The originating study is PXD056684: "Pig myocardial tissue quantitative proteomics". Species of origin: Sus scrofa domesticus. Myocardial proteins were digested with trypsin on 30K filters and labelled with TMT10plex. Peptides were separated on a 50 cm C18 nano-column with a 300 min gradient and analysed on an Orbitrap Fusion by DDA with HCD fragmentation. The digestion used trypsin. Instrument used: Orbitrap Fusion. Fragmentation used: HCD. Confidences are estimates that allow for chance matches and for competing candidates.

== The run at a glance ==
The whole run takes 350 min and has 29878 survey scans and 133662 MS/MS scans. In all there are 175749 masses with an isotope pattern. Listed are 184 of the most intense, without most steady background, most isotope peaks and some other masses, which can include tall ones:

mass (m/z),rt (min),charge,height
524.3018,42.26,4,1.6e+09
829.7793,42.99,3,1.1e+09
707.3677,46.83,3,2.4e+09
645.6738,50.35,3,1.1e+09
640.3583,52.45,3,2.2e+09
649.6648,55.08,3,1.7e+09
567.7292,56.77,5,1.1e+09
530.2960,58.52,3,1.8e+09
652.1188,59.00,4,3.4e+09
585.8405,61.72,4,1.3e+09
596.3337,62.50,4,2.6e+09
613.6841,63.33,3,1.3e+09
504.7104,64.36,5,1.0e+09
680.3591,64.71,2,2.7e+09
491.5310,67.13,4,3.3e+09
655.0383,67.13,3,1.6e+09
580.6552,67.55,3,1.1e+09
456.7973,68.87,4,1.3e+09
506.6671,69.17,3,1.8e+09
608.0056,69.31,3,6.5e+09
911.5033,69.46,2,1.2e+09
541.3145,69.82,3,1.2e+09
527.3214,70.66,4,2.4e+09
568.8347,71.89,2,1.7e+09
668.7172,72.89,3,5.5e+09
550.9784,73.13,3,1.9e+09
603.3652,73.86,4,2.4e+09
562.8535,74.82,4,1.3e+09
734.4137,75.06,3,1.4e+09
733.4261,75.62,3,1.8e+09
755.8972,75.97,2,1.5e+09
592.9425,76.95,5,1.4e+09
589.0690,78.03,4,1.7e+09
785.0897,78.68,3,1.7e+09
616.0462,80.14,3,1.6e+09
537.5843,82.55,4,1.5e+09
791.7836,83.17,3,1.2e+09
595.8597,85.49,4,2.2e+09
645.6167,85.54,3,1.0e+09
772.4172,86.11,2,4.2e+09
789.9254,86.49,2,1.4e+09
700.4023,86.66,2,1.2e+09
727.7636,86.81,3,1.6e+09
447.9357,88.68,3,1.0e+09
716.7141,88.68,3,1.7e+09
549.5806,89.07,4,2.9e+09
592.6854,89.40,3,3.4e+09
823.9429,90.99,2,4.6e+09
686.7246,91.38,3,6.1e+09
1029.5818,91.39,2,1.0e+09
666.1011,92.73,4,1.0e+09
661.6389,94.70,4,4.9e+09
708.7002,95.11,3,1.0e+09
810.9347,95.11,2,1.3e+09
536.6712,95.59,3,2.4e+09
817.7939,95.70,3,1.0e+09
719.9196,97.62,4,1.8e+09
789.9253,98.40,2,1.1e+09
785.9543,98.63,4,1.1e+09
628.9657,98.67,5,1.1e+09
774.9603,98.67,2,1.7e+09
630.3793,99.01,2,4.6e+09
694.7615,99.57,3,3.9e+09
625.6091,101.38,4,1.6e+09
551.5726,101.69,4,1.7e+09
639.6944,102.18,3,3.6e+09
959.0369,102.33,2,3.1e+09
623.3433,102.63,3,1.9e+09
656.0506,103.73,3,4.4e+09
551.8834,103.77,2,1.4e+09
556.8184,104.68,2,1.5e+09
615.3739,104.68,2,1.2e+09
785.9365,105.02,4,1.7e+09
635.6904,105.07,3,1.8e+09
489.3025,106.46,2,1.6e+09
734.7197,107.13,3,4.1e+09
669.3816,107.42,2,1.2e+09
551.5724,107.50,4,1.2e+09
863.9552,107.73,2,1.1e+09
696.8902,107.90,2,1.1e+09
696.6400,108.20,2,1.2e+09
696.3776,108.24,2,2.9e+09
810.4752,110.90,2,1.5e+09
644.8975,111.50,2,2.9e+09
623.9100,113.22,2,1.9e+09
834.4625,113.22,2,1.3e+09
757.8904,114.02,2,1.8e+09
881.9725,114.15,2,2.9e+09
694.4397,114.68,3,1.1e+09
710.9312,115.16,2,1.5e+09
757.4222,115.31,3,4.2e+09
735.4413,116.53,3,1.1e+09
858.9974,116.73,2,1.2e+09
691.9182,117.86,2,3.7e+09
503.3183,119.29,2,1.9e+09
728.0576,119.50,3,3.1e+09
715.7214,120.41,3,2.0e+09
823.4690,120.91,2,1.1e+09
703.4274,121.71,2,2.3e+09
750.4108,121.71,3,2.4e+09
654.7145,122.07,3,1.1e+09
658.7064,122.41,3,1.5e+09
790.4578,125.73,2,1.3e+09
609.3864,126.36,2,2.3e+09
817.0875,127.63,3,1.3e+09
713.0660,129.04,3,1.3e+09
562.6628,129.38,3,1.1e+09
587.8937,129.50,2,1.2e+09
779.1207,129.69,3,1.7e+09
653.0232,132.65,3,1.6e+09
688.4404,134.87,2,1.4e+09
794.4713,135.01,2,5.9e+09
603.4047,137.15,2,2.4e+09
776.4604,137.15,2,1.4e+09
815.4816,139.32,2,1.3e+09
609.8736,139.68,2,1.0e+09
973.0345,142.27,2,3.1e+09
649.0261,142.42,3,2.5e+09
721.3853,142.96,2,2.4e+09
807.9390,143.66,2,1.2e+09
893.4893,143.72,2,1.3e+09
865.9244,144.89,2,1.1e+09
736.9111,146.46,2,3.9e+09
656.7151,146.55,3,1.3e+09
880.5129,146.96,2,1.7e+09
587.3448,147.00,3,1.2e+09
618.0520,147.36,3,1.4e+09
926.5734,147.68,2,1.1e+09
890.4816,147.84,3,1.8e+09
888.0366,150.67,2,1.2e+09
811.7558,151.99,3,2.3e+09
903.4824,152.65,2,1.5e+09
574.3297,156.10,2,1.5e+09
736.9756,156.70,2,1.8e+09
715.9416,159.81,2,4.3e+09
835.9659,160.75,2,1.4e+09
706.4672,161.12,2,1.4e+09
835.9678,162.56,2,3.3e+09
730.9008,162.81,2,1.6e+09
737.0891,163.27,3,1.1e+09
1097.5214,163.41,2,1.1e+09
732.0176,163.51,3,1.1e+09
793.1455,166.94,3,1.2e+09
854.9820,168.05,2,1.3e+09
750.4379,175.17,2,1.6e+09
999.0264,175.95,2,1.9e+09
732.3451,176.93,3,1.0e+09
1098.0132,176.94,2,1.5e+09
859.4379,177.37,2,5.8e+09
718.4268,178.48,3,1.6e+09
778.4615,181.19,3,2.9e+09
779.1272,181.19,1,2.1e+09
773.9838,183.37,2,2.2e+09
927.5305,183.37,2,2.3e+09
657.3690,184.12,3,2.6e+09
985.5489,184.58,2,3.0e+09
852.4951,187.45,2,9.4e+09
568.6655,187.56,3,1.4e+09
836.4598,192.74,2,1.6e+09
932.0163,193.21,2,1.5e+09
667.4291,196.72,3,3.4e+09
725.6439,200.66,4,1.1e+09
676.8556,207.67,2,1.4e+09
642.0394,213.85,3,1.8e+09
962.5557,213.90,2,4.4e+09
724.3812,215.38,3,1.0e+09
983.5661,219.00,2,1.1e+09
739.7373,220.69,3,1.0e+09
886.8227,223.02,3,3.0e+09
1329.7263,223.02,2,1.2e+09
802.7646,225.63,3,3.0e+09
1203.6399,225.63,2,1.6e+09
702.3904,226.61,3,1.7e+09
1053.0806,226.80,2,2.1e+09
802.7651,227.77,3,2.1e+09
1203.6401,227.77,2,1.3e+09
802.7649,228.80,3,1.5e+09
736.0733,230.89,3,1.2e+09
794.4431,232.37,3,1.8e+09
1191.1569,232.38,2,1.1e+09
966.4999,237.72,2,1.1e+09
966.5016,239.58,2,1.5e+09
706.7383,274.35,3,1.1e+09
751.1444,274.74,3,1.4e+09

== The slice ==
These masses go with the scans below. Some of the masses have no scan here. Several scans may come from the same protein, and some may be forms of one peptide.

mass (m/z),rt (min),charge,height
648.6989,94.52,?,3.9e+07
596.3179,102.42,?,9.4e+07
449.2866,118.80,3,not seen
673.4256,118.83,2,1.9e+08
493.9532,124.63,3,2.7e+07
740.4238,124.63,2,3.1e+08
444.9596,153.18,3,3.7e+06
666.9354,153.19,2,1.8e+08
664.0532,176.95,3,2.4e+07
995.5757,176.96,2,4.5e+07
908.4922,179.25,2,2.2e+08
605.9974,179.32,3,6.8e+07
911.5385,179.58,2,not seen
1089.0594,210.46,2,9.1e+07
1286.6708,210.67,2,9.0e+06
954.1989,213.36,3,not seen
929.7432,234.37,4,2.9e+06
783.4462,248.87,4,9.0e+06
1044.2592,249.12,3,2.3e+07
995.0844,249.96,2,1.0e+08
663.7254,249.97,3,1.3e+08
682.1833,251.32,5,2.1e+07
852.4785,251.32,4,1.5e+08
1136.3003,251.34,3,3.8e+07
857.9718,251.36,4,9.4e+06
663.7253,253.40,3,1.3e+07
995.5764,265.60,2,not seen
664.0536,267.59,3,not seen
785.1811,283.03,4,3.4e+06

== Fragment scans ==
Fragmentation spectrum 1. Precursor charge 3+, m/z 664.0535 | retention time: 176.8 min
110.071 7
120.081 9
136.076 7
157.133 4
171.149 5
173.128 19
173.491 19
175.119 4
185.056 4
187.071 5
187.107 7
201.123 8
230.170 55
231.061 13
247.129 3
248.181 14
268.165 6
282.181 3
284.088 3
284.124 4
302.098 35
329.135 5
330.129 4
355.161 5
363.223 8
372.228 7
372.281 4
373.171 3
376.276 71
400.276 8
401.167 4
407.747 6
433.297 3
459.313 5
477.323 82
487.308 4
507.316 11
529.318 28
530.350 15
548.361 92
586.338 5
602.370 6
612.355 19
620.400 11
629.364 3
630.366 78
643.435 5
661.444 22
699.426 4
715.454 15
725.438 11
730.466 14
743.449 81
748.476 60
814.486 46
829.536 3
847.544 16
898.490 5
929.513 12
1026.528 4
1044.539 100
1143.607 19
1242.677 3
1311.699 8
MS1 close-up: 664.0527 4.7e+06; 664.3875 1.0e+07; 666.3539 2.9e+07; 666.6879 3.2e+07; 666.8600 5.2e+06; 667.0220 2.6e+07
Putative peptide: [TMT6plex]-GLETIAN[Deamidated]DVVSLATK[TMT6plex], 0.99
From: Acetyltransferase component of pyruvate dehydrogenase complex (A0A8D0S1U9)
Peak identities: 173.128: internal SL-28; 187.071: internal AN[Deamidated]; 187.107: internal VS; 201.123: internal SL; 230.170: whole tag; 231.061: internal N[Deamidated]D; 302.098: internal AN[Deamidated]D; 330.129: internal N[Deamidated]DV; 372.281: a2; 376.276: y1; 400.276: b2; 401.167: internal AN[Deamidated]DV; 459.313: y2-18; 477.323: y2; 529.318: b3; 530.350: y3-18; 548.361: y3; 602.370: a4; 612.355: b4-18; 630.366: b4; 643.435: y4-18; 661.444: y4; 715.454: a5; 725.438: b5-18; 730.466: y5-18; 743.449: b5; 748.476: y5; 814.486: b6; 829.536: y6-18; 847.544: y6; 929.513: b7; 1026.528: b8-18; 1044.539: b8; 1143.607: b9; 1242.677: b10; 1311.699: b11-18

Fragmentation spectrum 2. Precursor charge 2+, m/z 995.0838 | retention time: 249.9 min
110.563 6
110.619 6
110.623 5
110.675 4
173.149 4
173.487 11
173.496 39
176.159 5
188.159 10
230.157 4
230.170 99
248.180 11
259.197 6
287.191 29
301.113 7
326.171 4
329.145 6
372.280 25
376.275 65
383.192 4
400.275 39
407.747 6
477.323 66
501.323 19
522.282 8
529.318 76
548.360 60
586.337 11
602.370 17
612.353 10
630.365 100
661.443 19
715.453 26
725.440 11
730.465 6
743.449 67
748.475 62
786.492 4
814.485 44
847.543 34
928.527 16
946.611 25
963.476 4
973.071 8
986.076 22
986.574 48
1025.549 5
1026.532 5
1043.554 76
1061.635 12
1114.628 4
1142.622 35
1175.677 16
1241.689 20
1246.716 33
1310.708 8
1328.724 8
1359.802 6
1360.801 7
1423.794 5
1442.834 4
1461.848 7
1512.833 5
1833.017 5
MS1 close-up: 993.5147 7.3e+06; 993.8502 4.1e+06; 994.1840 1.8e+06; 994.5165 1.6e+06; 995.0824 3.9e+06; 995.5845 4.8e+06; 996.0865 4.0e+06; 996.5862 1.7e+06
Against scan 1, this peptide measures about 0.99 Da lighter. Recurring here: scan 1's b5, b6, y1, y2, y3, y4, y5 and y6. Moved by the same mass: that scan's b7 to 928.527, b8 to 1043.554, b9 to 1142.622, b10 to 1241.689.
Putative peptide: [TMT6plex]-GLETIANDVVSLATK[TMT6plex], 0.99
From: Acetyltransferase component of pyruvate dehydrogenase complex (A0A8D0S1U9)
Peak identities: 230.170: whole tag; 259.197: a1; 287.191: b1; 301.113: internal AND; 329.145: internal NDV; 372.280: a2; 376.275: y1; 400.275: b2; 477.323: y2; 501.323: a3; 529.318: b3; 548.360: y3; 602.370: a4; 612.353: b4-18; 630.365: b4; 661.443: y4; 715.453: a5; 725.440: b5-18; 730.465: y5-18; 743.449: b5; 748.475: y5; 786.492: a6; 814.485: b6; 847.543: y6; 928.527: b7; 946.611: y7; 986.076: p-18^2; 986.574: p-17^2; 1025.549: b8-18; 1026.532: b8-17; 1043.554: b8; 1061.635: y8; 1114.628: a9; 1142.622: b9; 1175.677: y9; 1241.689: b10; 1246.716: y10; 1310.708: b11-18; 1328.724: b11; 1359.802: y11; 1360.801: y11+i; 1423.794: b12-18; 1442.834: y12-18; 1512.833: b13

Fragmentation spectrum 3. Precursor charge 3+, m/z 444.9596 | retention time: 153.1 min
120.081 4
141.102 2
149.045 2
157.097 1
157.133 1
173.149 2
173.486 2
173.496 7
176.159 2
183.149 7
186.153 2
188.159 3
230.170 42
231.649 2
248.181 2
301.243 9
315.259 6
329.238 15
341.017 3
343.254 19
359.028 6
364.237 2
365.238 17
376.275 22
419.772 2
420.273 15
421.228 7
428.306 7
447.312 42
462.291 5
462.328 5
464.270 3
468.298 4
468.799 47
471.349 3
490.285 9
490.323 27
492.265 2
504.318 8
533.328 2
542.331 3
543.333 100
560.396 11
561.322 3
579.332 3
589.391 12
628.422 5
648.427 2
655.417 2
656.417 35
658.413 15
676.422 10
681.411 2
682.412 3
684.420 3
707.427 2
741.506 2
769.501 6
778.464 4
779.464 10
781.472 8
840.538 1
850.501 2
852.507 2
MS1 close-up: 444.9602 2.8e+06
Putative peptide: [TMT6plex]-LFVSPLAK[TMT6plex], 0.99
From: Acetyltransferase component of pyruvate dehydrogenase complex (A0A8D0S1U9)
Peak identities: 120.081: immonium F; 230.170: whole tag; 315.259: a1; 343.254: b1; 376.275: y1; 447.312: y2; 462.328: a2; 490.323: b2; 560.396: y3; 589.391: b3; 648.427: a4; 658.413: b4-18; 676.422: b4

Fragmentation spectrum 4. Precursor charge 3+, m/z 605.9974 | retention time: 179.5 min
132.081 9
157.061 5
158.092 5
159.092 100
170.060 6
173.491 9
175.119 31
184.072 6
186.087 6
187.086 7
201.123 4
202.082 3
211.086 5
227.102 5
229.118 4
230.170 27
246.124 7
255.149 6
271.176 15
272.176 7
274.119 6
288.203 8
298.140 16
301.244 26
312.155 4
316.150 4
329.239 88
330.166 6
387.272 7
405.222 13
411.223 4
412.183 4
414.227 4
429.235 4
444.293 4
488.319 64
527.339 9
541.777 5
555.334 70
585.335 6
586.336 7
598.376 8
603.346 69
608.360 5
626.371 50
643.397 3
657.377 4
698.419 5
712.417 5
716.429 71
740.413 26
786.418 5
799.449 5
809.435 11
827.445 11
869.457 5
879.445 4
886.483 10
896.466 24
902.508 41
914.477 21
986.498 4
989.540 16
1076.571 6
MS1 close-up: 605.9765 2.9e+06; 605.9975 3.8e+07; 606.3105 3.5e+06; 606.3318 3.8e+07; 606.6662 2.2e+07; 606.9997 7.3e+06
Putative peptide: [TMT6plex]-VPEANSSWLDTVIR, 0.99
From: Acetyltransferase component of pyruvate dehydrogenase complex (A0A8D0S1U9)
Peak identities: 158.092: y1-17; 159.092: immonium W; 175.119: y1; 184.072: internal NS-18; 186.087: internal AN; 201.123: internal TV; 202.082: internal NS; 227.102: internal PE; 229.118: internal LD; 230.170: whole tag; 246.124: internal SW-28; 271.176: y2-17; 274.119: internal SW; 288.203: y2; 298.140: internal PEA; 301.244: a1; 312.155: internal LDT-18; 316.150: internal DTV; 329.239: b1; 330.166: internal LDT; 387.272: y3; 412.183: internal PEAN; 429.235: internal LDTV; 488.319: y4; 527.339: a3; 555.334: b3; 585.335: y5-18; 598.376: a4; 603.346: y5; 608.360: b4-18; 626.371: b4; 698.419: y6-18; 712.417: a5; 716.429: y6; 740.413: b5; 799.449: a6; 809.435: b6-18; 827.445: b6; 886.483: a7; 896.466: b7-18; 902.508: y7; 914.477: b7; 989.540: y8; 1076.571: y9

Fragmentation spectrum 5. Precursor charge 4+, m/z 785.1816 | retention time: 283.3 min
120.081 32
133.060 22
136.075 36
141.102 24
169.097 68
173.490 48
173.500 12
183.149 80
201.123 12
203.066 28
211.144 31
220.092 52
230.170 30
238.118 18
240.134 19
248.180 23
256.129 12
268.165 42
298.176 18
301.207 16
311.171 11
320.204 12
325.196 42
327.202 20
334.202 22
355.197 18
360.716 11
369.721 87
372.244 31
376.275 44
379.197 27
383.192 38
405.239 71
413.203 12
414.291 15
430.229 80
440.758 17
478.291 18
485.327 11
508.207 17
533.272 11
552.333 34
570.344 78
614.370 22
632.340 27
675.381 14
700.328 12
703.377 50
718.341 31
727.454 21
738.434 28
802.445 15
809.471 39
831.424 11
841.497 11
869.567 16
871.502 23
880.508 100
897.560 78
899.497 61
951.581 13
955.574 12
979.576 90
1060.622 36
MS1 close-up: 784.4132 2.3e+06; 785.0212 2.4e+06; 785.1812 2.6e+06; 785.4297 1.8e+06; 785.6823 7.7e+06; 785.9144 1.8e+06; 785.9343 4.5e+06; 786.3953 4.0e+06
Putative peptide: [TMT6plex]-AAPTPAAAVPPPSPGVAPVPTGVFTDIPISN, 0.90
From: Acetyltransferase component of pyruvate dehydrogenase complex (A0A8D0S1U9)
Peak identities: 120.081: immonium F; 133.060: y1; 203.066: y2-17; 220.092: y2; 230.170: whole tag; 238.118: internal PTG-18; 240.134: internal PAA; 256.129: internal PTG; 268.165: internal AVP; 298.176: internal VPT; 301.207: b1; 311.171: internal PAAA; 355.197: internal VPTG; 372.244: b2; 379.197: internal PPPS; 413.203: y4-17; 430.229: y4; 533.272: internal PPPSPG; 552.333: b4-18; 570.344: b4; 738.434: b6; 809.471: b7; 880.508: b8; 951.581: a9; 979.576: b9

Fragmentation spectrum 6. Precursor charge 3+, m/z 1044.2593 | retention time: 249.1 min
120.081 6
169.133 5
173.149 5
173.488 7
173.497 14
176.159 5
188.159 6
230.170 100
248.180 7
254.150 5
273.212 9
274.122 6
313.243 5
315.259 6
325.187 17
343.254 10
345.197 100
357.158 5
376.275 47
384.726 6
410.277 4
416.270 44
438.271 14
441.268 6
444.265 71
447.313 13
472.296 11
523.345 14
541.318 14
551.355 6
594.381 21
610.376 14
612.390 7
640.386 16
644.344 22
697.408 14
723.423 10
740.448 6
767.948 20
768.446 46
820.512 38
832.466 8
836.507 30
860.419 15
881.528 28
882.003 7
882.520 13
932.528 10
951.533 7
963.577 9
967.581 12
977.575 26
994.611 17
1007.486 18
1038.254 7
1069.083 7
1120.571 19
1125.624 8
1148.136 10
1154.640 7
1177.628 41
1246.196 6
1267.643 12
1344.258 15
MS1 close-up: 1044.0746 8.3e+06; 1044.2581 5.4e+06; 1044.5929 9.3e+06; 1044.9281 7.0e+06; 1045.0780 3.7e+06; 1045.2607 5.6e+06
Putative peptide: [TMT6plex]-DVPVGAIIC[Carbamidomethyl]ITVEK[TMT6plex]PEDIEAFK[TMT6plex], 0.99
From: Acetyltransferase component of pyruvate dehydrogenase complex (A0A8D0S1U9)
Peak identities: 120.081: immonium F; 230.170: whole tag; 254.150: internal PVG; 274.122: internal IC[Carbamidomethyl]; 325.187: internal PVGA; 345.197: b1; 376.275: y1; 416.270: a2; 438.271: internal PVGAI; 444.265: b2; 523.345: y2; 541.318: b3; 551.355: internal PVGAII; 594.381: y3; 612.390: a4; 640.386: b4; 697.408: b5; 723.423: y4; 740.448: a6; 767.948: y9^2; 768.446: b6; 832.466: y10^2; 836.507: y5; 881.528: b7; 882.003: y11^2; 932.528: y12^2; 951.533: y6; 977.575: b14^2; 994.611: b8; 1038.254: p-18^3; 1069.083: y14^2; 1125.624: y15^2; 1148.136: b17^2; 1154.640: b9; 1177.628: y8; 1246.196: y18^2; 1344.258: y20^2

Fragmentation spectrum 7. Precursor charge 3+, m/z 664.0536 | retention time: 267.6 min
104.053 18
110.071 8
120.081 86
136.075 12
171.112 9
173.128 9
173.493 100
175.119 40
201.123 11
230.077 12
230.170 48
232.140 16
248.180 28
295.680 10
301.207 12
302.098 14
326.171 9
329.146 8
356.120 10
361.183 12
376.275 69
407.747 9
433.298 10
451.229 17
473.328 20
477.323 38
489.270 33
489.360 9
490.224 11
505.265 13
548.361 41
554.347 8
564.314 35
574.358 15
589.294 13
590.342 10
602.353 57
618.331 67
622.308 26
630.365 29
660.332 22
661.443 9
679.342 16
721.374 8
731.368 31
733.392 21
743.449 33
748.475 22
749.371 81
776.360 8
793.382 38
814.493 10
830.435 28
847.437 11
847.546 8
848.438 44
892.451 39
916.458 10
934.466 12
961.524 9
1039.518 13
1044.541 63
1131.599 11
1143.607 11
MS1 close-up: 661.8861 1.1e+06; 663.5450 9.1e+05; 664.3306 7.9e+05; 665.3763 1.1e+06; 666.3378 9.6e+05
The same precursor as scan 1, but 91 min later. Shared peaks include that scan's b8, b9, y1, y2, y3, y4, y5 and y6.
Putative peptide: [TMT6plex]-GLETIAN[Deamidated]DVVSLATK[TMT6plex], 0.98
From: Acetyltransferase component of pyruvate dehydrogenase complex (A0A8D0S1U9)
Peak identities: 230.170: whole tag; 302.098: internal AN[Deamidated]D; 376.275: y1; 477.323: y2; 548.361: y3; 630.365: b4; 661.443: y4; 743.449: b5; 748.475: y5; 814.493: b6; 847.546: y6; 1044.541: b8; 1143.607: b9

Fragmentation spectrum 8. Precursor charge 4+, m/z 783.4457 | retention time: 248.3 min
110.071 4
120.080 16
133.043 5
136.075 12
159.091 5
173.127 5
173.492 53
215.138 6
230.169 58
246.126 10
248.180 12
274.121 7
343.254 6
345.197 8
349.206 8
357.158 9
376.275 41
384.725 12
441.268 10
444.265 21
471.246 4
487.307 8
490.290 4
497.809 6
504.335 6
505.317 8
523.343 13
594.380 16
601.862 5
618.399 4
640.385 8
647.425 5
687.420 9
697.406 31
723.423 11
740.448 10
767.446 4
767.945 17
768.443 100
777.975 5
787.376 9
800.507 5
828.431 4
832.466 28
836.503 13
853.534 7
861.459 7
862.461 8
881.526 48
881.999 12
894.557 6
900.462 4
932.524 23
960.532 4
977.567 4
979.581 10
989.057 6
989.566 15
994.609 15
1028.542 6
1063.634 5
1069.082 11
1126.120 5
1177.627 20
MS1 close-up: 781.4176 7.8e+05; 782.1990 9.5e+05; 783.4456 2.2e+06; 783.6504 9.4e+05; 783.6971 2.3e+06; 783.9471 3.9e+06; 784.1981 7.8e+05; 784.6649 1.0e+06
Same neutral mass as scan 6, at another charge. The peaks in common include that scan's y4, y5, y8, y9^2, y10^2, y11^2, y12^2 and y14^2.
Putative peptide: [TMT6plex]-DVPVGAIIC[Carbamidomethyl]ITVEK[TMT6plex]PEDIEAFK[TMT6plex], 0.99
From: Acetyltransferase component of pyruvate dehydrogenase complex (A0A8D0S1U9)
Peak identities: 120.080: immonium F; 133.043: immonium C(cam); 215.138: internal IT; 230.169: whole tag; 246.126: internal IC[Carbamidomethyl]-28; 274.121: internal IC[Carbamidomethyl]; 345.197: b1; 376.275: y1; 444.265: b2; 487.307: internal EK[TMT6plex]; 523.343: y2; 594.380: y3; 640.385: b4; 687.420: internal TVEK[TMT6plex]; 697.406: b5; 723.423: y4; 740.448: a6; 767.945: y9^2; 768.443: b6; 832.466: y10^2; 836.503: y5; 853.534: a7; 881.526: b7; 881.999: y11^2; 932.524: y12^2; 977.567: b14^2; 989.057: y13^2; 994.609: b8; 1069.082: y14^2; 1177.627: y8

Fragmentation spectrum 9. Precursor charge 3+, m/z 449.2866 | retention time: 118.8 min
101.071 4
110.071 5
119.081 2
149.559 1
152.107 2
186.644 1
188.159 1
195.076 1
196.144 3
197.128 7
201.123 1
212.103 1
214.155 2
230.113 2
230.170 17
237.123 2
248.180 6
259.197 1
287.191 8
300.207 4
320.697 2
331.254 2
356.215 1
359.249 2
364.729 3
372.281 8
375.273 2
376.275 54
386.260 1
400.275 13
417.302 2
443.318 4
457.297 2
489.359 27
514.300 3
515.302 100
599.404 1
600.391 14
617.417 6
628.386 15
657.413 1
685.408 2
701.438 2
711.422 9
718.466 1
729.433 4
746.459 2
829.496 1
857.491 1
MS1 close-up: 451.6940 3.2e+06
Putative peptide: [TMT6plex]-GIDLTQIK[TMT6plex], 0.99
From: Acetyltransferase component of pyruvate dehydrogenase complex (A0A8D0S1U9)
Peak identities: 101.071: immonium Q; 212.103: internal TQ-18; 230.113: internal TQ; 230.170: whole tag; 259.197: a1; 287.191: b1; 359.249: y1-17; 372.281: a2; 376.275: y1; 400.275: b2; 489.359: y2; 515.302: b3; 599.404: y3-18; 600.391: y3-17; 617.417: y3; 628.386: b4; 701.438: y4-17; 711.422: b5-18; 718.466: y4; 729.433: b5; 829.496: a6; 857.491: b6

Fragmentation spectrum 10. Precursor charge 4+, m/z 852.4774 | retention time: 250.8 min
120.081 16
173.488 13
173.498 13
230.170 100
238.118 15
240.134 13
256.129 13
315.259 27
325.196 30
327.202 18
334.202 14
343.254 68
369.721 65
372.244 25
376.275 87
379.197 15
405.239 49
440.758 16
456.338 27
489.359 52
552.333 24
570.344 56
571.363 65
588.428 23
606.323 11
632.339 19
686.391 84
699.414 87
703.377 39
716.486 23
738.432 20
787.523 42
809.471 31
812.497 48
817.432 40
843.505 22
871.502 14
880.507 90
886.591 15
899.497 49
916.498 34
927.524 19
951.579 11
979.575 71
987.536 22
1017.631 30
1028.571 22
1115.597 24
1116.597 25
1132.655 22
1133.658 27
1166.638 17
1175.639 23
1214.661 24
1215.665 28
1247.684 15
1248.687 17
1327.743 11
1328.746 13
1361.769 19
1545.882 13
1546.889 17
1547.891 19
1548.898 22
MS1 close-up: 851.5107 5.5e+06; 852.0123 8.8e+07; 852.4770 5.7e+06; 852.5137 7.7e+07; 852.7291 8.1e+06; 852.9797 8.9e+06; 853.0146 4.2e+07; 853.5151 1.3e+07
Relative to scan 5, the neutral mass is about 269.18 Da heavier. The peaks in common include that scan's b2, b4, b6, b7, b8 and b9. Moved by the same mass: that scan's y4 to 699.414 (y6 here).
Putative peptide: [TMT6plex]-AAPTPAAAVPPPSPGVAPVPTGVFTDIPISNIR, 0.90
From: Acetyltransferase component of pyruvate dehydrogenase complex (A0A8D0S1U9)
Peak identities: 120.081: immonium F; 230.170: whole tag; 238.118: internal PTG-18; 240.134: internal PAA; 256.129: internal PTG; 372.244: b2; 379.197: internal PPPS; 552.333: b4-18; 570.344: b4; 699.414: y6; 738.432: b6; 809.471: b7; 812.497: y7; 880.507: b8; 927.524: y8; 951.579: a9; 979.575: b9; 1028.571: y9; 1175.639: y10; 1214.661: y24^2
Another precursor seems to contribute: [TMT6plex]-LIDDMVAQVLK[TMT6plex], charge 2, m/z 852.01; its peaks: 376.275: y1; 456.338: b2; 489.359: y2; 571.363: b3; 588.428: y3; 686.391: b4; 716.486: y4; 787.523: y5; 817.432: b5; 886.591: y6; 916.498: b6; 987.536: b7; 1017.631: y7; 1115.597: b8; 1132.655: y8; 1247.684: y9; 1327.743: b10

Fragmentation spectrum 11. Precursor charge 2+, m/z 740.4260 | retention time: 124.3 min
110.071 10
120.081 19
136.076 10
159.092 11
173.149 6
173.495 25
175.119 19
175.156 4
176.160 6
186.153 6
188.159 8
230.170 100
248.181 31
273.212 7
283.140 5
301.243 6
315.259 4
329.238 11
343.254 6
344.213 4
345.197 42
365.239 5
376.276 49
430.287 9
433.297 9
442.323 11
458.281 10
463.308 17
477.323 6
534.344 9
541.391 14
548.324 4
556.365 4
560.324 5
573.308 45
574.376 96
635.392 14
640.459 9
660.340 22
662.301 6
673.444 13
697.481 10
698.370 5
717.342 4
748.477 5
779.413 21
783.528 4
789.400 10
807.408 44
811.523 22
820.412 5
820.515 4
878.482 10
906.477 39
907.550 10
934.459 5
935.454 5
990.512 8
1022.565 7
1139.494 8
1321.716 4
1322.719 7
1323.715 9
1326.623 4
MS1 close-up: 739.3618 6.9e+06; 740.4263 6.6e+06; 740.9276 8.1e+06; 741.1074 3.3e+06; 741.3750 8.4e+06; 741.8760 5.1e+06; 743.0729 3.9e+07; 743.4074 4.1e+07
Putative peptide: [TMT6plex]-DIDSFVPTK[TMT6plex], 0.99
From: Acetyltransferase component of pyruvate dehydrogenase complex (A0A8D0S1U9)
Peak identities: 120.081: immonium F; 230.170: whole tag; 345.197: b1; 376.276: y1; 430.287: a2; 458.281: b2; 477.323: y2; 556.365: y3-18; 573.308: b3; 574.376: y3; 660.340: b4; 673.444: y4; 779.413: a5; 789.400: b5-18; 807.408: b5; 820.515: y5; 878.482: a6; 906.477: b6; 907.550: y6; 1022.565: y7
Another precursor seems to contribute: [TMT6plex]-VIVVGNPANTNC[Carbamidomethyl]LTASK[TMT6plex], charge 3, m/z 739.42; its peaks: 442.323: b2; 463.308: y2; 534.344: y3; 541.391: b3; 635.392: y4; 640.459: b4; 697.481: b5; 748.477: y5; 811.523: b6

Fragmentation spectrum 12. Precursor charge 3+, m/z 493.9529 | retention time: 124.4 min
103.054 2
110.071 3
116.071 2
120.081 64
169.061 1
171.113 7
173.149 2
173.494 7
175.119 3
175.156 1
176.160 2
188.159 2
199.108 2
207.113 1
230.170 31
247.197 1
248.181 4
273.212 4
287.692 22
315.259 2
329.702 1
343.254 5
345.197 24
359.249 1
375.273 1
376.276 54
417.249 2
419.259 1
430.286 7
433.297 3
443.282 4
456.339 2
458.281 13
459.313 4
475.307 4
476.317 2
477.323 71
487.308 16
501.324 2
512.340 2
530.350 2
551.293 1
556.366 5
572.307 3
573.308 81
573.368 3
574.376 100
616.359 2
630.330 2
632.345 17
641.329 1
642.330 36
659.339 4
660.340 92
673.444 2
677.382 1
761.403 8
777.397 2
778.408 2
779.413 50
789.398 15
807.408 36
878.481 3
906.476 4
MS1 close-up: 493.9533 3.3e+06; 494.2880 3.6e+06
Same neutral mass as scan 11, at another charge and at about the same time. Shared peaks include that scan's b3, b4, b5, b6, y1, y2, y3 and y4.
Putative peptide: [TMT6plex]-DIDSFVPTK[TMT6plex], 0.99
From: Acetyltransferase component of pyruvate dehydrogenase complex (A0A8D0S1U9)
Peak identities: 120.081: immonium F; 171.113: internal PT-28; 199.108: internal PT; 230.170: whole tag; 287.692: y3^2; 345.197: b1; 359.249: y1-17; 376.276: y1; 430.286: a2; 458.281: b2; 459.313: y2-18; 477.323: y2; 556.366: y3-18; 573.308: b3; 574.376: y3; 632.345: a4; 642.330: b4-18; 660.340: b4; 673.444: y4; 779.413: a5; 789.398: b5-18; 807.408: b5; 878.481: a6; 906.476: b6

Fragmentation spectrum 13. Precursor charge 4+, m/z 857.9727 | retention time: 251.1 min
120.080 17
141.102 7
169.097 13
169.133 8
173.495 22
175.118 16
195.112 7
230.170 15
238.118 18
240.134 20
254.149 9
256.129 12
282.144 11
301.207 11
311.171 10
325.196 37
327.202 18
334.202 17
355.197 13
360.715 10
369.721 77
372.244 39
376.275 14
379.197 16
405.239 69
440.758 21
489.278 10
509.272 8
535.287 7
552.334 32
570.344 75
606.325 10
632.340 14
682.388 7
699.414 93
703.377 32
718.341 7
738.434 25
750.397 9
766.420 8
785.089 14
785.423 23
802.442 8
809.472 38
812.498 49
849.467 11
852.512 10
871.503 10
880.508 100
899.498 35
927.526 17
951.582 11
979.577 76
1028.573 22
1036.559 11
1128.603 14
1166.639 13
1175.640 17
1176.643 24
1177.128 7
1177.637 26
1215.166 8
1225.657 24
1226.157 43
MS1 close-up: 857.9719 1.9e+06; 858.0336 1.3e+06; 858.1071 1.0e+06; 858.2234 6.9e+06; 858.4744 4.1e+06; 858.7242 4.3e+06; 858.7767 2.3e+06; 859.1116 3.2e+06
Putative peptide: not identified

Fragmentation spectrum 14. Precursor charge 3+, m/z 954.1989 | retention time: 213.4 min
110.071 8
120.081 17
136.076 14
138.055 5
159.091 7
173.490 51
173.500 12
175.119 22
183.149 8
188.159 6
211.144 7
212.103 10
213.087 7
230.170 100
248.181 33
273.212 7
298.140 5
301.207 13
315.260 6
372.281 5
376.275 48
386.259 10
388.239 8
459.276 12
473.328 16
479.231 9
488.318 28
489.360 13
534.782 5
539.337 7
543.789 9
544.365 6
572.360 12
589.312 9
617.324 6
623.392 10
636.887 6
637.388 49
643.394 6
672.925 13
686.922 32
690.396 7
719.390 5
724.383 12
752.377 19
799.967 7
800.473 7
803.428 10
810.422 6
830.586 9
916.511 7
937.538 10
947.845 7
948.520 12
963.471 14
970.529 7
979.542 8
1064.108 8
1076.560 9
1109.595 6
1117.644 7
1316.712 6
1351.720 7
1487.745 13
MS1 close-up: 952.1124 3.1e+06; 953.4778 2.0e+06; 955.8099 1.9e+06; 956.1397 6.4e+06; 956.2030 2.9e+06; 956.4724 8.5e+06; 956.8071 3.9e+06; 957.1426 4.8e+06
Putative peptide: [TMT6plex]-ASALAC[Carbamidomethyl]LK[TMT6plex]VPEANSSWLDTVIR via the M+1 peak, 0.99
From: Acetyltransferase component of pyruvate dehydrogenase complex (A0A8D0S1U9)
Peak identities: 159.091: immonium W; 175.119: y1; 230.170: whole tag; 273.212: a1; 298.140: internal PEA; 301.207: b1; 388.239: b2; 459.276: b3; 488.318: y4; 544.365: a4; 572.360: b4; 637.388: b8^2; 643.394: b5; 686.922: b9^2; 799.967: b11^2; 800.473: b11^2+i; 803.428: b6; 916.511: b7; 970.529: b15-18^2; 979.542: b15^2; 1487.745: y13

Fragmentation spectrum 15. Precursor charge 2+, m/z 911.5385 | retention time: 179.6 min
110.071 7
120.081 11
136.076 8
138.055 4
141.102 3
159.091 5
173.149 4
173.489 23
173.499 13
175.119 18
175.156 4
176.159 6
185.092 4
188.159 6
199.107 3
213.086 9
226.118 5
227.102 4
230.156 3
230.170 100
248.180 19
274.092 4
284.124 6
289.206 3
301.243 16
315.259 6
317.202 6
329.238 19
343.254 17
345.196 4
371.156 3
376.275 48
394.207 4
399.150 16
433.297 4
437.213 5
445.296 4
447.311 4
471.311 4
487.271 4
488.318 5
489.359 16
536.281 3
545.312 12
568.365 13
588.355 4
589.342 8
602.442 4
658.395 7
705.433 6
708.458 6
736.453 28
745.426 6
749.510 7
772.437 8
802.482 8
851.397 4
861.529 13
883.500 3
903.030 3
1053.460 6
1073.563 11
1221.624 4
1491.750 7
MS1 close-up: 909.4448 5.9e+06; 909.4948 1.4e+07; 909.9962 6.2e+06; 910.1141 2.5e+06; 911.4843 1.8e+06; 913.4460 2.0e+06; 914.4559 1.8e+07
Putative peptide: [TMT6plex]-SK[Succinyl]ISVNDFIIK[TMT6plex], 0.90
From: Acetyltransferase component of pyruvate dehydrogenase complex (A0A8D0S1U9)
Peak identities: 120.081: immonium F; 230.170: whole tag; 289.206: a1; 317.202: b1; 376.275: y1; 489.359: y2; 545.312: b2; 602.442: y3; 658.395: b3; 745.426: b4; 749.510: y4; 903.030: p-17^2; 1073.563: b7

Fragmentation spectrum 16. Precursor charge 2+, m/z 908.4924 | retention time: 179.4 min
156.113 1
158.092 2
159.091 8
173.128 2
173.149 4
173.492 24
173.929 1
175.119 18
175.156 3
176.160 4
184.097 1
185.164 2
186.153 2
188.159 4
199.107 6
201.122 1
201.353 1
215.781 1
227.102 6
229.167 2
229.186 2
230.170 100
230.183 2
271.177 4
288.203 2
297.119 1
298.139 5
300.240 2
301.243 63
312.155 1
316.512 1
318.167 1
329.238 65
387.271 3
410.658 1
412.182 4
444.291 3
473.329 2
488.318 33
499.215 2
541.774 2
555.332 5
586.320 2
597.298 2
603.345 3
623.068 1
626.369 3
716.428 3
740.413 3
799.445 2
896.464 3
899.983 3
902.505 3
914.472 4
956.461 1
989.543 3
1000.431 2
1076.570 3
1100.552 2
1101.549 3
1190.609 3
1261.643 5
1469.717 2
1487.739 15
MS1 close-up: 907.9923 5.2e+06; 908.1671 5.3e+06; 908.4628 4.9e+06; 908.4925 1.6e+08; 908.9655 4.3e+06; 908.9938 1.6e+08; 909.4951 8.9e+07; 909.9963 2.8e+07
Same neutral mass as scan 4, in a different charge state and at about the same time. Shared peaks include that scan's y2, y3, y4, y5, y6, y7, y8 and y9.
Putative peptide: [TMT6plex]-VPEANSSWLDTVIR, 0.99
From: Acetyltransferase component of pyruvate dehydrogenase complex (A0A8D0S1U9)
Peak identities: 158.092: y1-17; 159.091: immonium W; 173.128: internal TV-28; 175.119: y1; 199.107: internal PE-28; 201.122: internal TV; 227.102: internal PE; 230.170: whole tag; 271.177: y2-17; 288.203: y2; 298.139: internal PEA; 301.243: a1; 329.238: b1; 387.271: y3; 412.182: internal PEAN; 488.318: y4; 499.215: internal PEANS; 555.332: b3; 586.320: y5-17; 603.345: y5; 626.369: b4; 716.428: y6; 740.413: b5; 896.464: b7-18; 899.983: p-17^2; 902.505: y7; 914.472: b7; 989.543: y8; 1076.570: y9; 1100.552: b8; 1101.549: b8+i; 1190.609: y10; 1261.643: y11; 1487.739: y13

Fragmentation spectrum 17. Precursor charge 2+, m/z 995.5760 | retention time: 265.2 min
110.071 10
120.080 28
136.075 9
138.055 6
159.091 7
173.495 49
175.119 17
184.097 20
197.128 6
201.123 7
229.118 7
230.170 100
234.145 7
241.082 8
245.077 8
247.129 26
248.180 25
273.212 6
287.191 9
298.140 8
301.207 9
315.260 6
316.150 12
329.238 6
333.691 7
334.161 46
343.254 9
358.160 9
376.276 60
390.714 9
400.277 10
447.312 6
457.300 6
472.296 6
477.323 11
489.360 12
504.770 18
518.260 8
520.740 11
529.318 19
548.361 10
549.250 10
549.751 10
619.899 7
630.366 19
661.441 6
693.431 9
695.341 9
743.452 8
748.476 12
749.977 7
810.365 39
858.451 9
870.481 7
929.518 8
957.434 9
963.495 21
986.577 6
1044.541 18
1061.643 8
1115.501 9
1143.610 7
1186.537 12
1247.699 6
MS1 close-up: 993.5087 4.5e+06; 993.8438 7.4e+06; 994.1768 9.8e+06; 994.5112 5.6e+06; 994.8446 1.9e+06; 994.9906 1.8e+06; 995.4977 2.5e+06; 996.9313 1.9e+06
The same neutral mass as scan 1, in a different charge state, but 88 min later. Recurring here: scan 1's b7, b8, b9, y1, y2, y3, y4 and y5.
Putative peptide: [TMT6plex]-GLETIAN[Deamidated]DVVSLATK[TMT6plex], 0.98
From: Acetyltransferase component of pyruvate dehydrogenase complex (A0A8D0S1U9)
Peak identities: 230.170: whole tag; 287.191: b1; 376.276: y1; 400.277: b2; 477.323: y2; 529.318: b3; 548.361: y3; 630.366: b4; 661.441: y4; 743.452: b5; 748.476: y5; 929.518: b7; 986.577: p-18^2; 1044.541: b8; 1061.643: y8; 1143.610: b9; 1247.699: y10

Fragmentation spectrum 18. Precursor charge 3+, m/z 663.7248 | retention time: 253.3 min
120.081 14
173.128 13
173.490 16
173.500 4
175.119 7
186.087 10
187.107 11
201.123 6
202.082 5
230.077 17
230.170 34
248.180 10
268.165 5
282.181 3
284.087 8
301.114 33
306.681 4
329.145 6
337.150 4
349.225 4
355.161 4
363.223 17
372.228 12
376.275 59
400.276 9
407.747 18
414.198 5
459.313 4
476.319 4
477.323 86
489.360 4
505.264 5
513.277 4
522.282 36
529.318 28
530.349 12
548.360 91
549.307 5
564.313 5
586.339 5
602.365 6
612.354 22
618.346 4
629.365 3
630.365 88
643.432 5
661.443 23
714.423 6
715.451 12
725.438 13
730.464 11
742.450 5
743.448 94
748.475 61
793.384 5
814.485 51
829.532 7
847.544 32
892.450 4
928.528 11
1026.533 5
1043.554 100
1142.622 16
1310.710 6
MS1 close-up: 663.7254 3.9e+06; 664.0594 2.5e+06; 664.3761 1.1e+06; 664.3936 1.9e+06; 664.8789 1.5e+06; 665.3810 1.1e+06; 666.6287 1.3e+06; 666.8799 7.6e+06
Same neutral mass as scan 2, in a different charge state, but 3 min later. Recurring here: that scan's b8, b9, y1, y2, y3, y4, y5 and y6.
Putative peptide: [TMT6plex]-GLETIANDVVSLATK[TMT6plex], 0.99
From: Acetyltransferase component of pyruvate dehydrogenase complex (A0A8D0S1U9)
Peak identities: 173.128: internal SL-28; 186.087: internal AN; 187.107: internal VS; 201.123: internal SL; 202.082: internal ND-28; 230.077: internal ND; 230.170: whole tag; 301.114: internal AND; 329.145: internal NDV; 376.275: y1; 400.276: b2; 414.198: internal IAND; 459.313: y2-18; 477.323: y2; 529.318: b3; 530.349: y3-18; 548.360: y3; 612.354: b4-18; 630.365: b4; 643.432: y4-18; 661.443: y4; 715.451: a5; 725.438: b5-18; 730.464: y5-18; 743.448: b5; 748.475: y5; 814.485: b6; 829.532: y6-18; 847.544: y6; 928.528: b7; 1026.533: b8-17; 1043.554: b8; 1142.622: b9; 1310.710: b11-18

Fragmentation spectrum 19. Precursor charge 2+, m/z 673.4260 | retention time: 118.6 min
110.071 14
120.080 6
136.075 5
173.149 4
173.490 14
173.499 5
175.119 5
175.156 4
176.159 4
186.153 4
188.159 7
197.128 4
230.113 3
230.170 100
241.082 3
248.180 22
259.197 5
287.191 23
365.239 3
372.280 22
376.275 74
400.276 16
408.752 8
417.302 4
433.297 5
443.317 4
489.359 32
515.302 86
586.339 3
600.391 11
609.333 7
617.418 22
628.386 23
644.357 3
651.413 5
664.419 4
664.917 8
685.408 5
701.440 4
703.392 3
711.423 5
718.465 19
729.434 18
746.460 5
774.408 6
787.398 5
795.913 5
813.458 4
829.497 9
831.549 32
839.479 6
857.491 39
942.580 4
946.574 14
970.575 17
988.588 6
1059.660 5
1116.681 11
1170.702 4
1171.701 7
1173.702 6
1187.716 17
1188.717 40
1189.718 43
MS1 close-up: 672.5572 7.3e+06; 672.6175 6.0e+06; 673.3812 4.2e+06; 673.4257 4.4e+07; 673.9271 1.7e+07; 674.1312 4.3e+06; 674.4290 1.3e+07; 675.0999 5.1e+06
Same neutral mass as scan 9, in a different charge state and at about the same time. Recurring here: scan 9's b3, b4, b5, b6, y1, y2, y3 and y4.
Putative peptide: [TMT6plex]-GIDLTQIK[TMT6plex], 0.99
From: Acetyltransferase component of pyruvate dehydrogenase complex (A0A8D0S1U9)
Peak identities: 230.113: internal TQ; 230.170: whole tag; 259.197: a1; 287.191: b1; 372.280: a2; 376.275: y1; 400.276: b2; 489.359: y2; 515.302: b3; 600.391: y3-17; 617.418: y3; 628.386: b4; 664.419: p-18^2; 664.917: p-17^2; 701.440: y4-17; 711.423: b5-18; 718.465: y4; 729.434: b5; 829.497: a6; 831.549: y5; 839.479: b6-18; 857.491: b6; 942.580: a7; 946.574: y6; 970.575: b7; 1059.660: y7

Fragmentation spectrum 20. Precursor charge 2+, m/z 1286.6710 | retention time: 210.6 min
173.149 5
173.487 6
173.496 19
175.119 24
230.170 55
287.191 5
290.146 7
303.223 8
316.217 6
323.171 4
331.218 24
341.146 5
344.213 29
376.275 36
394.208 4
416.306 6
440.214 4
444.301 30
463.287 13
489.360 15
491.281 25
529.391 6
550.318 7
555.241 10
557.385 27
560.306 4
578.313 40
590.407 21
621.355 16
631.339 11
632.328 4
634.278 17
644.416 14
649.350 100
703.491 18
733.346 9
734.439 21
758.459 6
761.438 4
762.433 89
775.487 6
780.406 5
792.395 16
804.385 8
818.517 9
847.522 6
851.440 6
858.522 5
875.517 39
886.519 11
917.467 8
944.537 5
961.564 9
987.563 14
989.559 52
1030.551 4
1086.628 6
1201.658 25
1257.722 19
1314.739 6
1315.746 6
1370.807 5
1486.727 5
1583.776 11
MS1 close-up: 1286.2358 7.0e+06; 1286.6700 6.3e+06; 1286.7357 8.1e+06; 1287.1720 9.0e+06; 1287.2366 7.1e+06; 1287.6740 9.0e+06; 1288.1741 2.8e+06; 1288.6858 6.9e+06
Putative peptide: [TMT6plex]-NFSAIINPPQAC[Carbamidomethyl]ILAVGASEDR, 0.99
From: Acetyltransferase component of pyruvate dehydrogenase complex (A0A8D0S1U9)
Peak identities: 175.119: y1; 230.170: whole tag; 290.146: y2; 316.217: a1; 323.171: internal PPQ; 344.213: b1; 394.208: internal PPQA; 463.287: a2; 491.281: b2; 550.318: a3; 560.306: b3-18; 578.313: b3; 621.355: a4; 631.339: b4-18; 632.328: b4-17; 634.278: y6; 649.350: b4; 733.346: y7; 734.439: a5; 762.433: b5; 792.395: y15^2; 804.385: y8; 847.522: a6; 875.517: b6; 917.467: y9; 961.564: a7; 989.559: b7; 1030.551: y10; 1486.727: y14; 1583.776: y15
Another precursor seems to contribute: [TMT6plex]-TILSNQTVDIPENVDITLK[TMT6plex], charge 2, m/z 1286.23; its peaks: 376.275: y1; 444.301: b2; 489.360: y2; 557.385: b3; 590.407: y3; 644.416: b4; 703.491: y4; 758.459: b5; 818.517: y5; 886.519: b6; 987.563: b7; 1086.628: b8; 1201.658: b9; 1257.722: y9; 1314.739: b10; 1370.807: y10

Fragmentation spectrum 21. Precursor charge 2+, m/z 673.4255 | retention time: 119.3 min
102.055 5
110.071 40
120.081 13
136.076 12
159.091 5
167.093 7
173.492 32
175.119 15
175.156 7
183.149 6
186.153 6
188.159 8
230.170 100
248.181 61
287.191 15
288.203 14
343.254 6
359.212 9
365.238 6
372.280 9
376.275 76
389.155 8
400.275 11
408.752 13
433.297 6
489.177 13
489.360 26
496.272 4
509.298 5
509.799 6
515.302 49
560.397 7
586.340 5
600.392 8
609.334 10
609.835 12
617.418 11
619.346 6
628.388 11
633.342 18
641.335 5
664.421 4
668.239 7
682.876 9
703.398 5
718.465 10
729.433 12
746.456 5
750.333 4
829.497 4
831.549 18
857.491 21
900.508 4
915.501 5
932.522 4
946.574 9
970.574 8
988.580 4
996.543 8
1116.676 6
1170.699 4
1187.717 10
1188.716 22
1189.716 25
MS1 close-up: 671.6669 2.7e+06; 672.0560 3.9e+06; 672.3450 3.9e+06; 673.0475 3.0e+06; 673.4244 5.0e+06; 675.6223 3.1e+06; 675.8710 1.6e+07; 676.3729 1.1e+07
The same precursor as scan 19. The peaks in common include scan 19's b6, b7, y1, y2, y3, y4, y5 and y6.
Putative peptide: [TMT6plex]-GIDLTQIK[TMT6plex], 0.99
From: Acetyltransferase component of pyruvate dehydrogenase complex (A0A8D0S1U9)
Peak identities: 230.170: whole tag; 287.191: b1; 372.280: a2; 376.275: y1; 400.275: b2; 489.360: y2; 515.302: b3; 600.392: y3-17; 617.418: y3; 628.388: b4; 664.421: p-18^2; 718.465: y4; 729.433: b5; 829.497: a6; 831.549: y5; 857.491: b6; 946.574: y6; 970.574: b7

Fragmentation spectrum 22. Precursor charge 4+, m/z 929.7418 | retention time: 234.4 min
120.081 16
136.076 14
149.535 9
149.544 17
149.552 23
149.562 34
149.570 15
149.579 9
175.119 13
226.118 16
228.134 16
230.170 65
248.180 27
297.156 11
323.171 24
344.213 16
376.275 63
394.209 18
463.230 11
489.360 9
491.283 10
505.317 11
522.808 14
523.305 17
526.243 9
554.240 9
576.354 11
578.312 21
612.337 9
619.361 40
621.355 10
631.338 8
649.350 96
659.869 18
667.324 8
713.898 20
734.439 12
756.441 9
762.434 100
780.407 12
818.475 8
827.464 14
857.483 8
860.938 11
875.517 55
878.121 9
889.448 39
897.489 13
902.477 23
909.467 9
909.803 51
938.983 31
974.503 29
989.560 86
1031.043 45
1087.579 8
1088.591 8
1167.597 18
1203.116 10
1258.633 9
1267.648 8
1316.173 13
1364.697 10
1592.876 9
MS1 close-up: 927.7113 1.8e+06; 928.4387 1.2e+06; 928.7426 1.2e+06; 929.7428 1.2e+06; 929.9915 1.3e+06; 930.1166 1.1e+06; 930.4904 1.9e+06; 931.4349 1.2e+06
Relative to scan 20, the neutral mass is about 1143.61 Da heavier. The peaks in common include scan 20's b1, b2, b3, b4, b5, b6 and b7.
Putative peptide: [TMT6plex]-NFSAIINPPQAC[Carbamidomethyl]ILAVGASEDRLFPADNEK[TMT6plex], 0.99
From: Acetyltransferase component of pyruvate dehydrogenase complex (A0A8D0S1U9)
Peak identities: 120.081: immonium F; 226.118: internal PQ; 228.134: internal IN; 230.170: whole tag; 297.156: internal PQA; 323.171: internal PPQ; 344.213: b1; 376.275: y1; 394.209: y5-18^2; 491.283: b2; 505.317: y2; 554.240: internal PPQAC[Carbamidomethyl]; 578.312: b3; 619.361: y3; 621.355: a4; 631.338: b4-18; 649.350: b4; 659.869: y9^2; 667.324: internal PPQAC[Carbamidomethyl]I; 734.439: a5; 762.434: b5; 860.938: y13^2; 875.517: b6; 889.448: y14^2; 902.477: y6; 909.803: y23^3; 938.983: y15^2; 974.503: y16^2; 989.560: b7; 1031.043: y17^2; 1087.579: y18^2; 1167.597: y19^2; 1203.116: y20^2; 1258.633: y21-17^2

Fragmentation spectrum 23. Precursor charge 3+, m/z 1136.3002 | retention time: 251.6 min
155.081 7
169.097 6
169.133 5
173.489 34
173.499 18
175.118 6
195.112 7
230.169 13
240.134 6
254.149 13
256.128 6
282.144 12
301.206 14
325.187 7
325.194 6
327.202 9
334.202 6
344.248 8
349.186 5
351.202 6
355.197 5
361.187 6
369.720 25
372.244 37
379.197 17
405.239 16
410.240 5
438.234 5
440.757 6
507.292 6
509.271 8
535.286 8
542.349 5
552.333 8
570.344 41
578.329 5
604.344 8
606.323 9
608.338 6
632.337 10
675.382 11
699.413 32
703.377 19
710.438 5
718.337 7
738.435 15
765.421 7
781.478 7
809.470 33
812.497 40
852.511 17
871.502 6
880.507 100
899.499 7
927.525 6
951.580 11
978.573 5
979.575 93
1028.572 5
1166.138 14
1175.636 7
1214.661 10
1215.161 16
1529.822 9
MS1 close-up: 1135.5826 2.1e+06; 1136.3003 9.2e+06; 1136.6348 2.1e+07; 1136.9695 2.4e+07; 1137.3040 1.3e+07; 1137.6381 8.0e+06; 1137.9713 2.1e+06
Same neutral mass as scan 10, in a different charge state. Recurring here: that scan's b8, b9, y6, y7, y8, y9, y10 and y24^2.
Putative peptide: [TMT6plex]-AAPTPAAAVPPPSPGVAPVPTGVFTDIPISNIR, 0.90
From: Acetyltransferase component of pyruvate dehydrogenase complex (A0A8D0S1U9)
Peak identities: 155.081: internal PG; 169.097: internal AP; 175.118: y1; 195.112: internal PP; 230.169: whole tag; 240.134: internal PAA; 254.149: internal PGV; 256.128: internal PTG; 282.144: internal PPS; 301.206: b1; 325.187: internal PGVA; 344.248: a2; 355.197: internal VPTG; 372.244: b2; 379.197: internal PPPS; 410.240: internal PAAAV; 438.234: internal PTPAA; 507.292: internal PAAAVP; 509.271: internal PTPAAA; 535.286: internal PPSPGV; 542.349: a4; 552.333: b4-18; 570.344: b4; 699.413: y6; 710.438: a6; 738.435: b6; 765.421: y14^2; 781.478: a7; 809.470: b7; 812.497: y7; 852.511: a8; 880.507: b8; 927.525: y8; 951.580: a9; 979.575: b9; 1028.572: y9; 1166.138: y23^2; 1175.636: y10; 1214.661: y24^2; 1215.161: y24^2+i; 1529.822: y14

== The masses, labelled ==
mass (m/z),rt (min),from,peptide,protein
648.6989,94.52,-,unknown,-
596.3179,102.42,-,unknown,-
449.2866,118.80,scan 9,[TMT6plex]-GIDLTQIK[TMT6plex],Acetyltransferase component of pyruvate dehydrogenase complex (A0A8D0S1U9)
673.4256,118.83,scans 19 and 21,[TMT6plex]-GIDLTQIK[TMT6plex],Acetyltransferase component of pyruvate dehydrogenase complex (A0A8D0S1U9)
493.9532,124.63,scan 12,[TMT6plex]-DIDSFVPTK[TMT6plex],Acetyltransferase component of pyruvate dehydrogenase complex (A0A8D0S1U9)
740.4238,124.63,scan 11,[TMT6plex]-DIDSFVPTK[TMT6plex],Acetyltransferase component of pyruvate dehydrogenase complex (A0A8D0S1U9)
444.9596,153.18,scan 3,[TMT6plex]-LFVSPLAK[TMT6plex],Acetyltransferase component of pyruvate dehydrogenase complex (A0A8D0S1U9)
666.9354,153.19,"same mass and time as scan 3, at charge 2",[TMT6plex]-LFVSPLAK[TMT6plex],Acetyltransferase component of pyruvate dehydrogenase complex (A0A8D0S1U9)
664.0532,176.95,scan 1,[TMT6plex]-GLETIAN[Deamidated]DVVSLATK[TMT6plex],Acetyltransferase component of pyruvate dehydrogenase complex (A0A8D0S1U9)
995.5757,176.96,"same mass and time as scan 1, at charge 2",[TMT6plex]-GLETIAN[Deamidated]DVVSLATK[TMT6plex],Acetyltransferase component of pyruvate dehydrogenase complex (A0A8D0S1U9)
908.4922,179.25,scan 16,[TMT6plex]-VPEANSSWLDTVIR,Acetyltransferase component of pyruvate dehydrogenase complex (A0A8D0S1U9)
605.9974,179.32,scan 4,[TMT6plex]-VPEANSSWLDTVIR,Acetyltransferase component of pyruvate dehydrogenase complex (A0A8D0S1U9)
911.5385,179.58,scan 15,[TMT6plex]-SK[Succinyl]ISVNDFIIK[TMT6plex],Acetyltransferase component of pyruvate dehydrogenase complex (A0A8D0S1U9)
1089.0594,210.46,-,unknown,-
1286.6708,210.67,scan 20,[TMT6plex]-NFSAIINPPQAC[Carbamidomethyl]ILAVGASEDR,Acetyltransferase component of pyruvate dehydrogenase complex (A0A8D0S1U9)
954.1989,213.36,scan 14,[TMT6plex]-ASALAC[Carbamidomethyl]LK[TMT6plex]VPEANSSWLDTVIR via the M+1 peak,Acetyltransferase component of pyruvate dehydrogenase complex (A0A8D0S1U9)
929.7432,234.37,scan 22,[TMT6plex]-NFSAIINPPQAC[Carbamidomethyl]ILAVGASEDRLFPADNEK[TMT6plex],Acetyltransferase component of pyruvate dehydrogenase complex (A0A8D0S1U9)
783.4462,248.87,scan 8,[TMT6plex]-DVPVGAIIC[Carbamidomethyl]ITVEK[TMT6plex]PEDIEAFK[TMT6plex],Acetyltransferase component of pyruvate dehydrogenase complex (A0A8D0S1U9)
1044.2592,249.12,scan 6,[TMT6plex]-DVPVGAIIC[Carbamidomethyl]ITVEK[TMT6plex]PEDIEAFK[TMT6plex],Acetyltransferase component of pyruvate dehydrogenase complex (A0A8D0S1U9)
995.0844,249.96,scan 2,[TMT6plex]-GLETIANDVVSLATK[TMT6plex],Acetyltransferase component of pyruvate dehydrogenase complex (A0A8D0S1U9)
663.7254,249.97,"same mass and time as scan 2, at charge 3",[TMT6plex]-GLETIANDVVSLATK[TMT6plex],Acetyltransferase component of pyruvate dehydrogenase complex (A0A8D0S1U9)
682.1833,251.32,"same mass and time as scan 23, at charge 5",[TMT6plex]-AAPTPAAAVPPPSPGVAPVPTGVFTDIPISNIR,Acetyltransferase component of pyruvate dehydrogenase complex (A0A8D0S1U9)
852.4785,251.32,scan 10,[TMT6plex]-AAPTPAAAVPPPSPGVAPVPTGVFTDIPISNIR,Acetyltransferase component of pyruvate dehydrogenase complex (A0A8D0S1U9)
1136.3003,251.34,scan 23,[TMT6plex]-AAPTPAAAVPPPSPGVAPVPTGVFTDIPISNIR,Acetyltransferase component of pyruvate dehydrogenase complex (A0A8D0S1U9)
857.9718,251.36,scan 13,unknown,-
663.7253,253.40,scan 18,[TMT6plex]-GLETIANDVVSLATK[TMT6plex],Acetyltransferase component of pyruvate dehydrogenase complex (A0A8D0S1U9)
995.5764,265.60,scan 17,[TMT6plex]-GLETIAN[Deamidated]DVVSLATK[TMT6plex],Acetyltransferase component of pyruvate dehydrogenase complex (A0A8D0S1U9)
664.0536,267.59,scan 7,[TMT6plex]-GLETIAN[Deamidated]DVVSLATK[TMT6plex],Acetyltransferase component of pyruvate dehydrogenase complex (A0A8D0S1U9)
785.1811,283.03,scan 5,[TMT6plex]-AAPTPAAAVPPPSPGVAPVPTGVFTDIPISN,Acetyltransferase component of pyruvate dehydrogenase complex (A0A8D0S1U9)

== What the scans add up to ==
- Scans 1, 2, 3, 4, 5, 6, 7, 8, 9, 10, 11, 12, 14, 15, 16, 17, 18, 19, 20, 21, 22 and 23: 12 peptides of Acetyltransferase component of pyruvate dehydrogenase complex (A0A8D0S1U9). These scans cover residues 156-177, 355-362, 369-376, 388-429, 472-504, 533-547 and 575-604 of its 647 residues.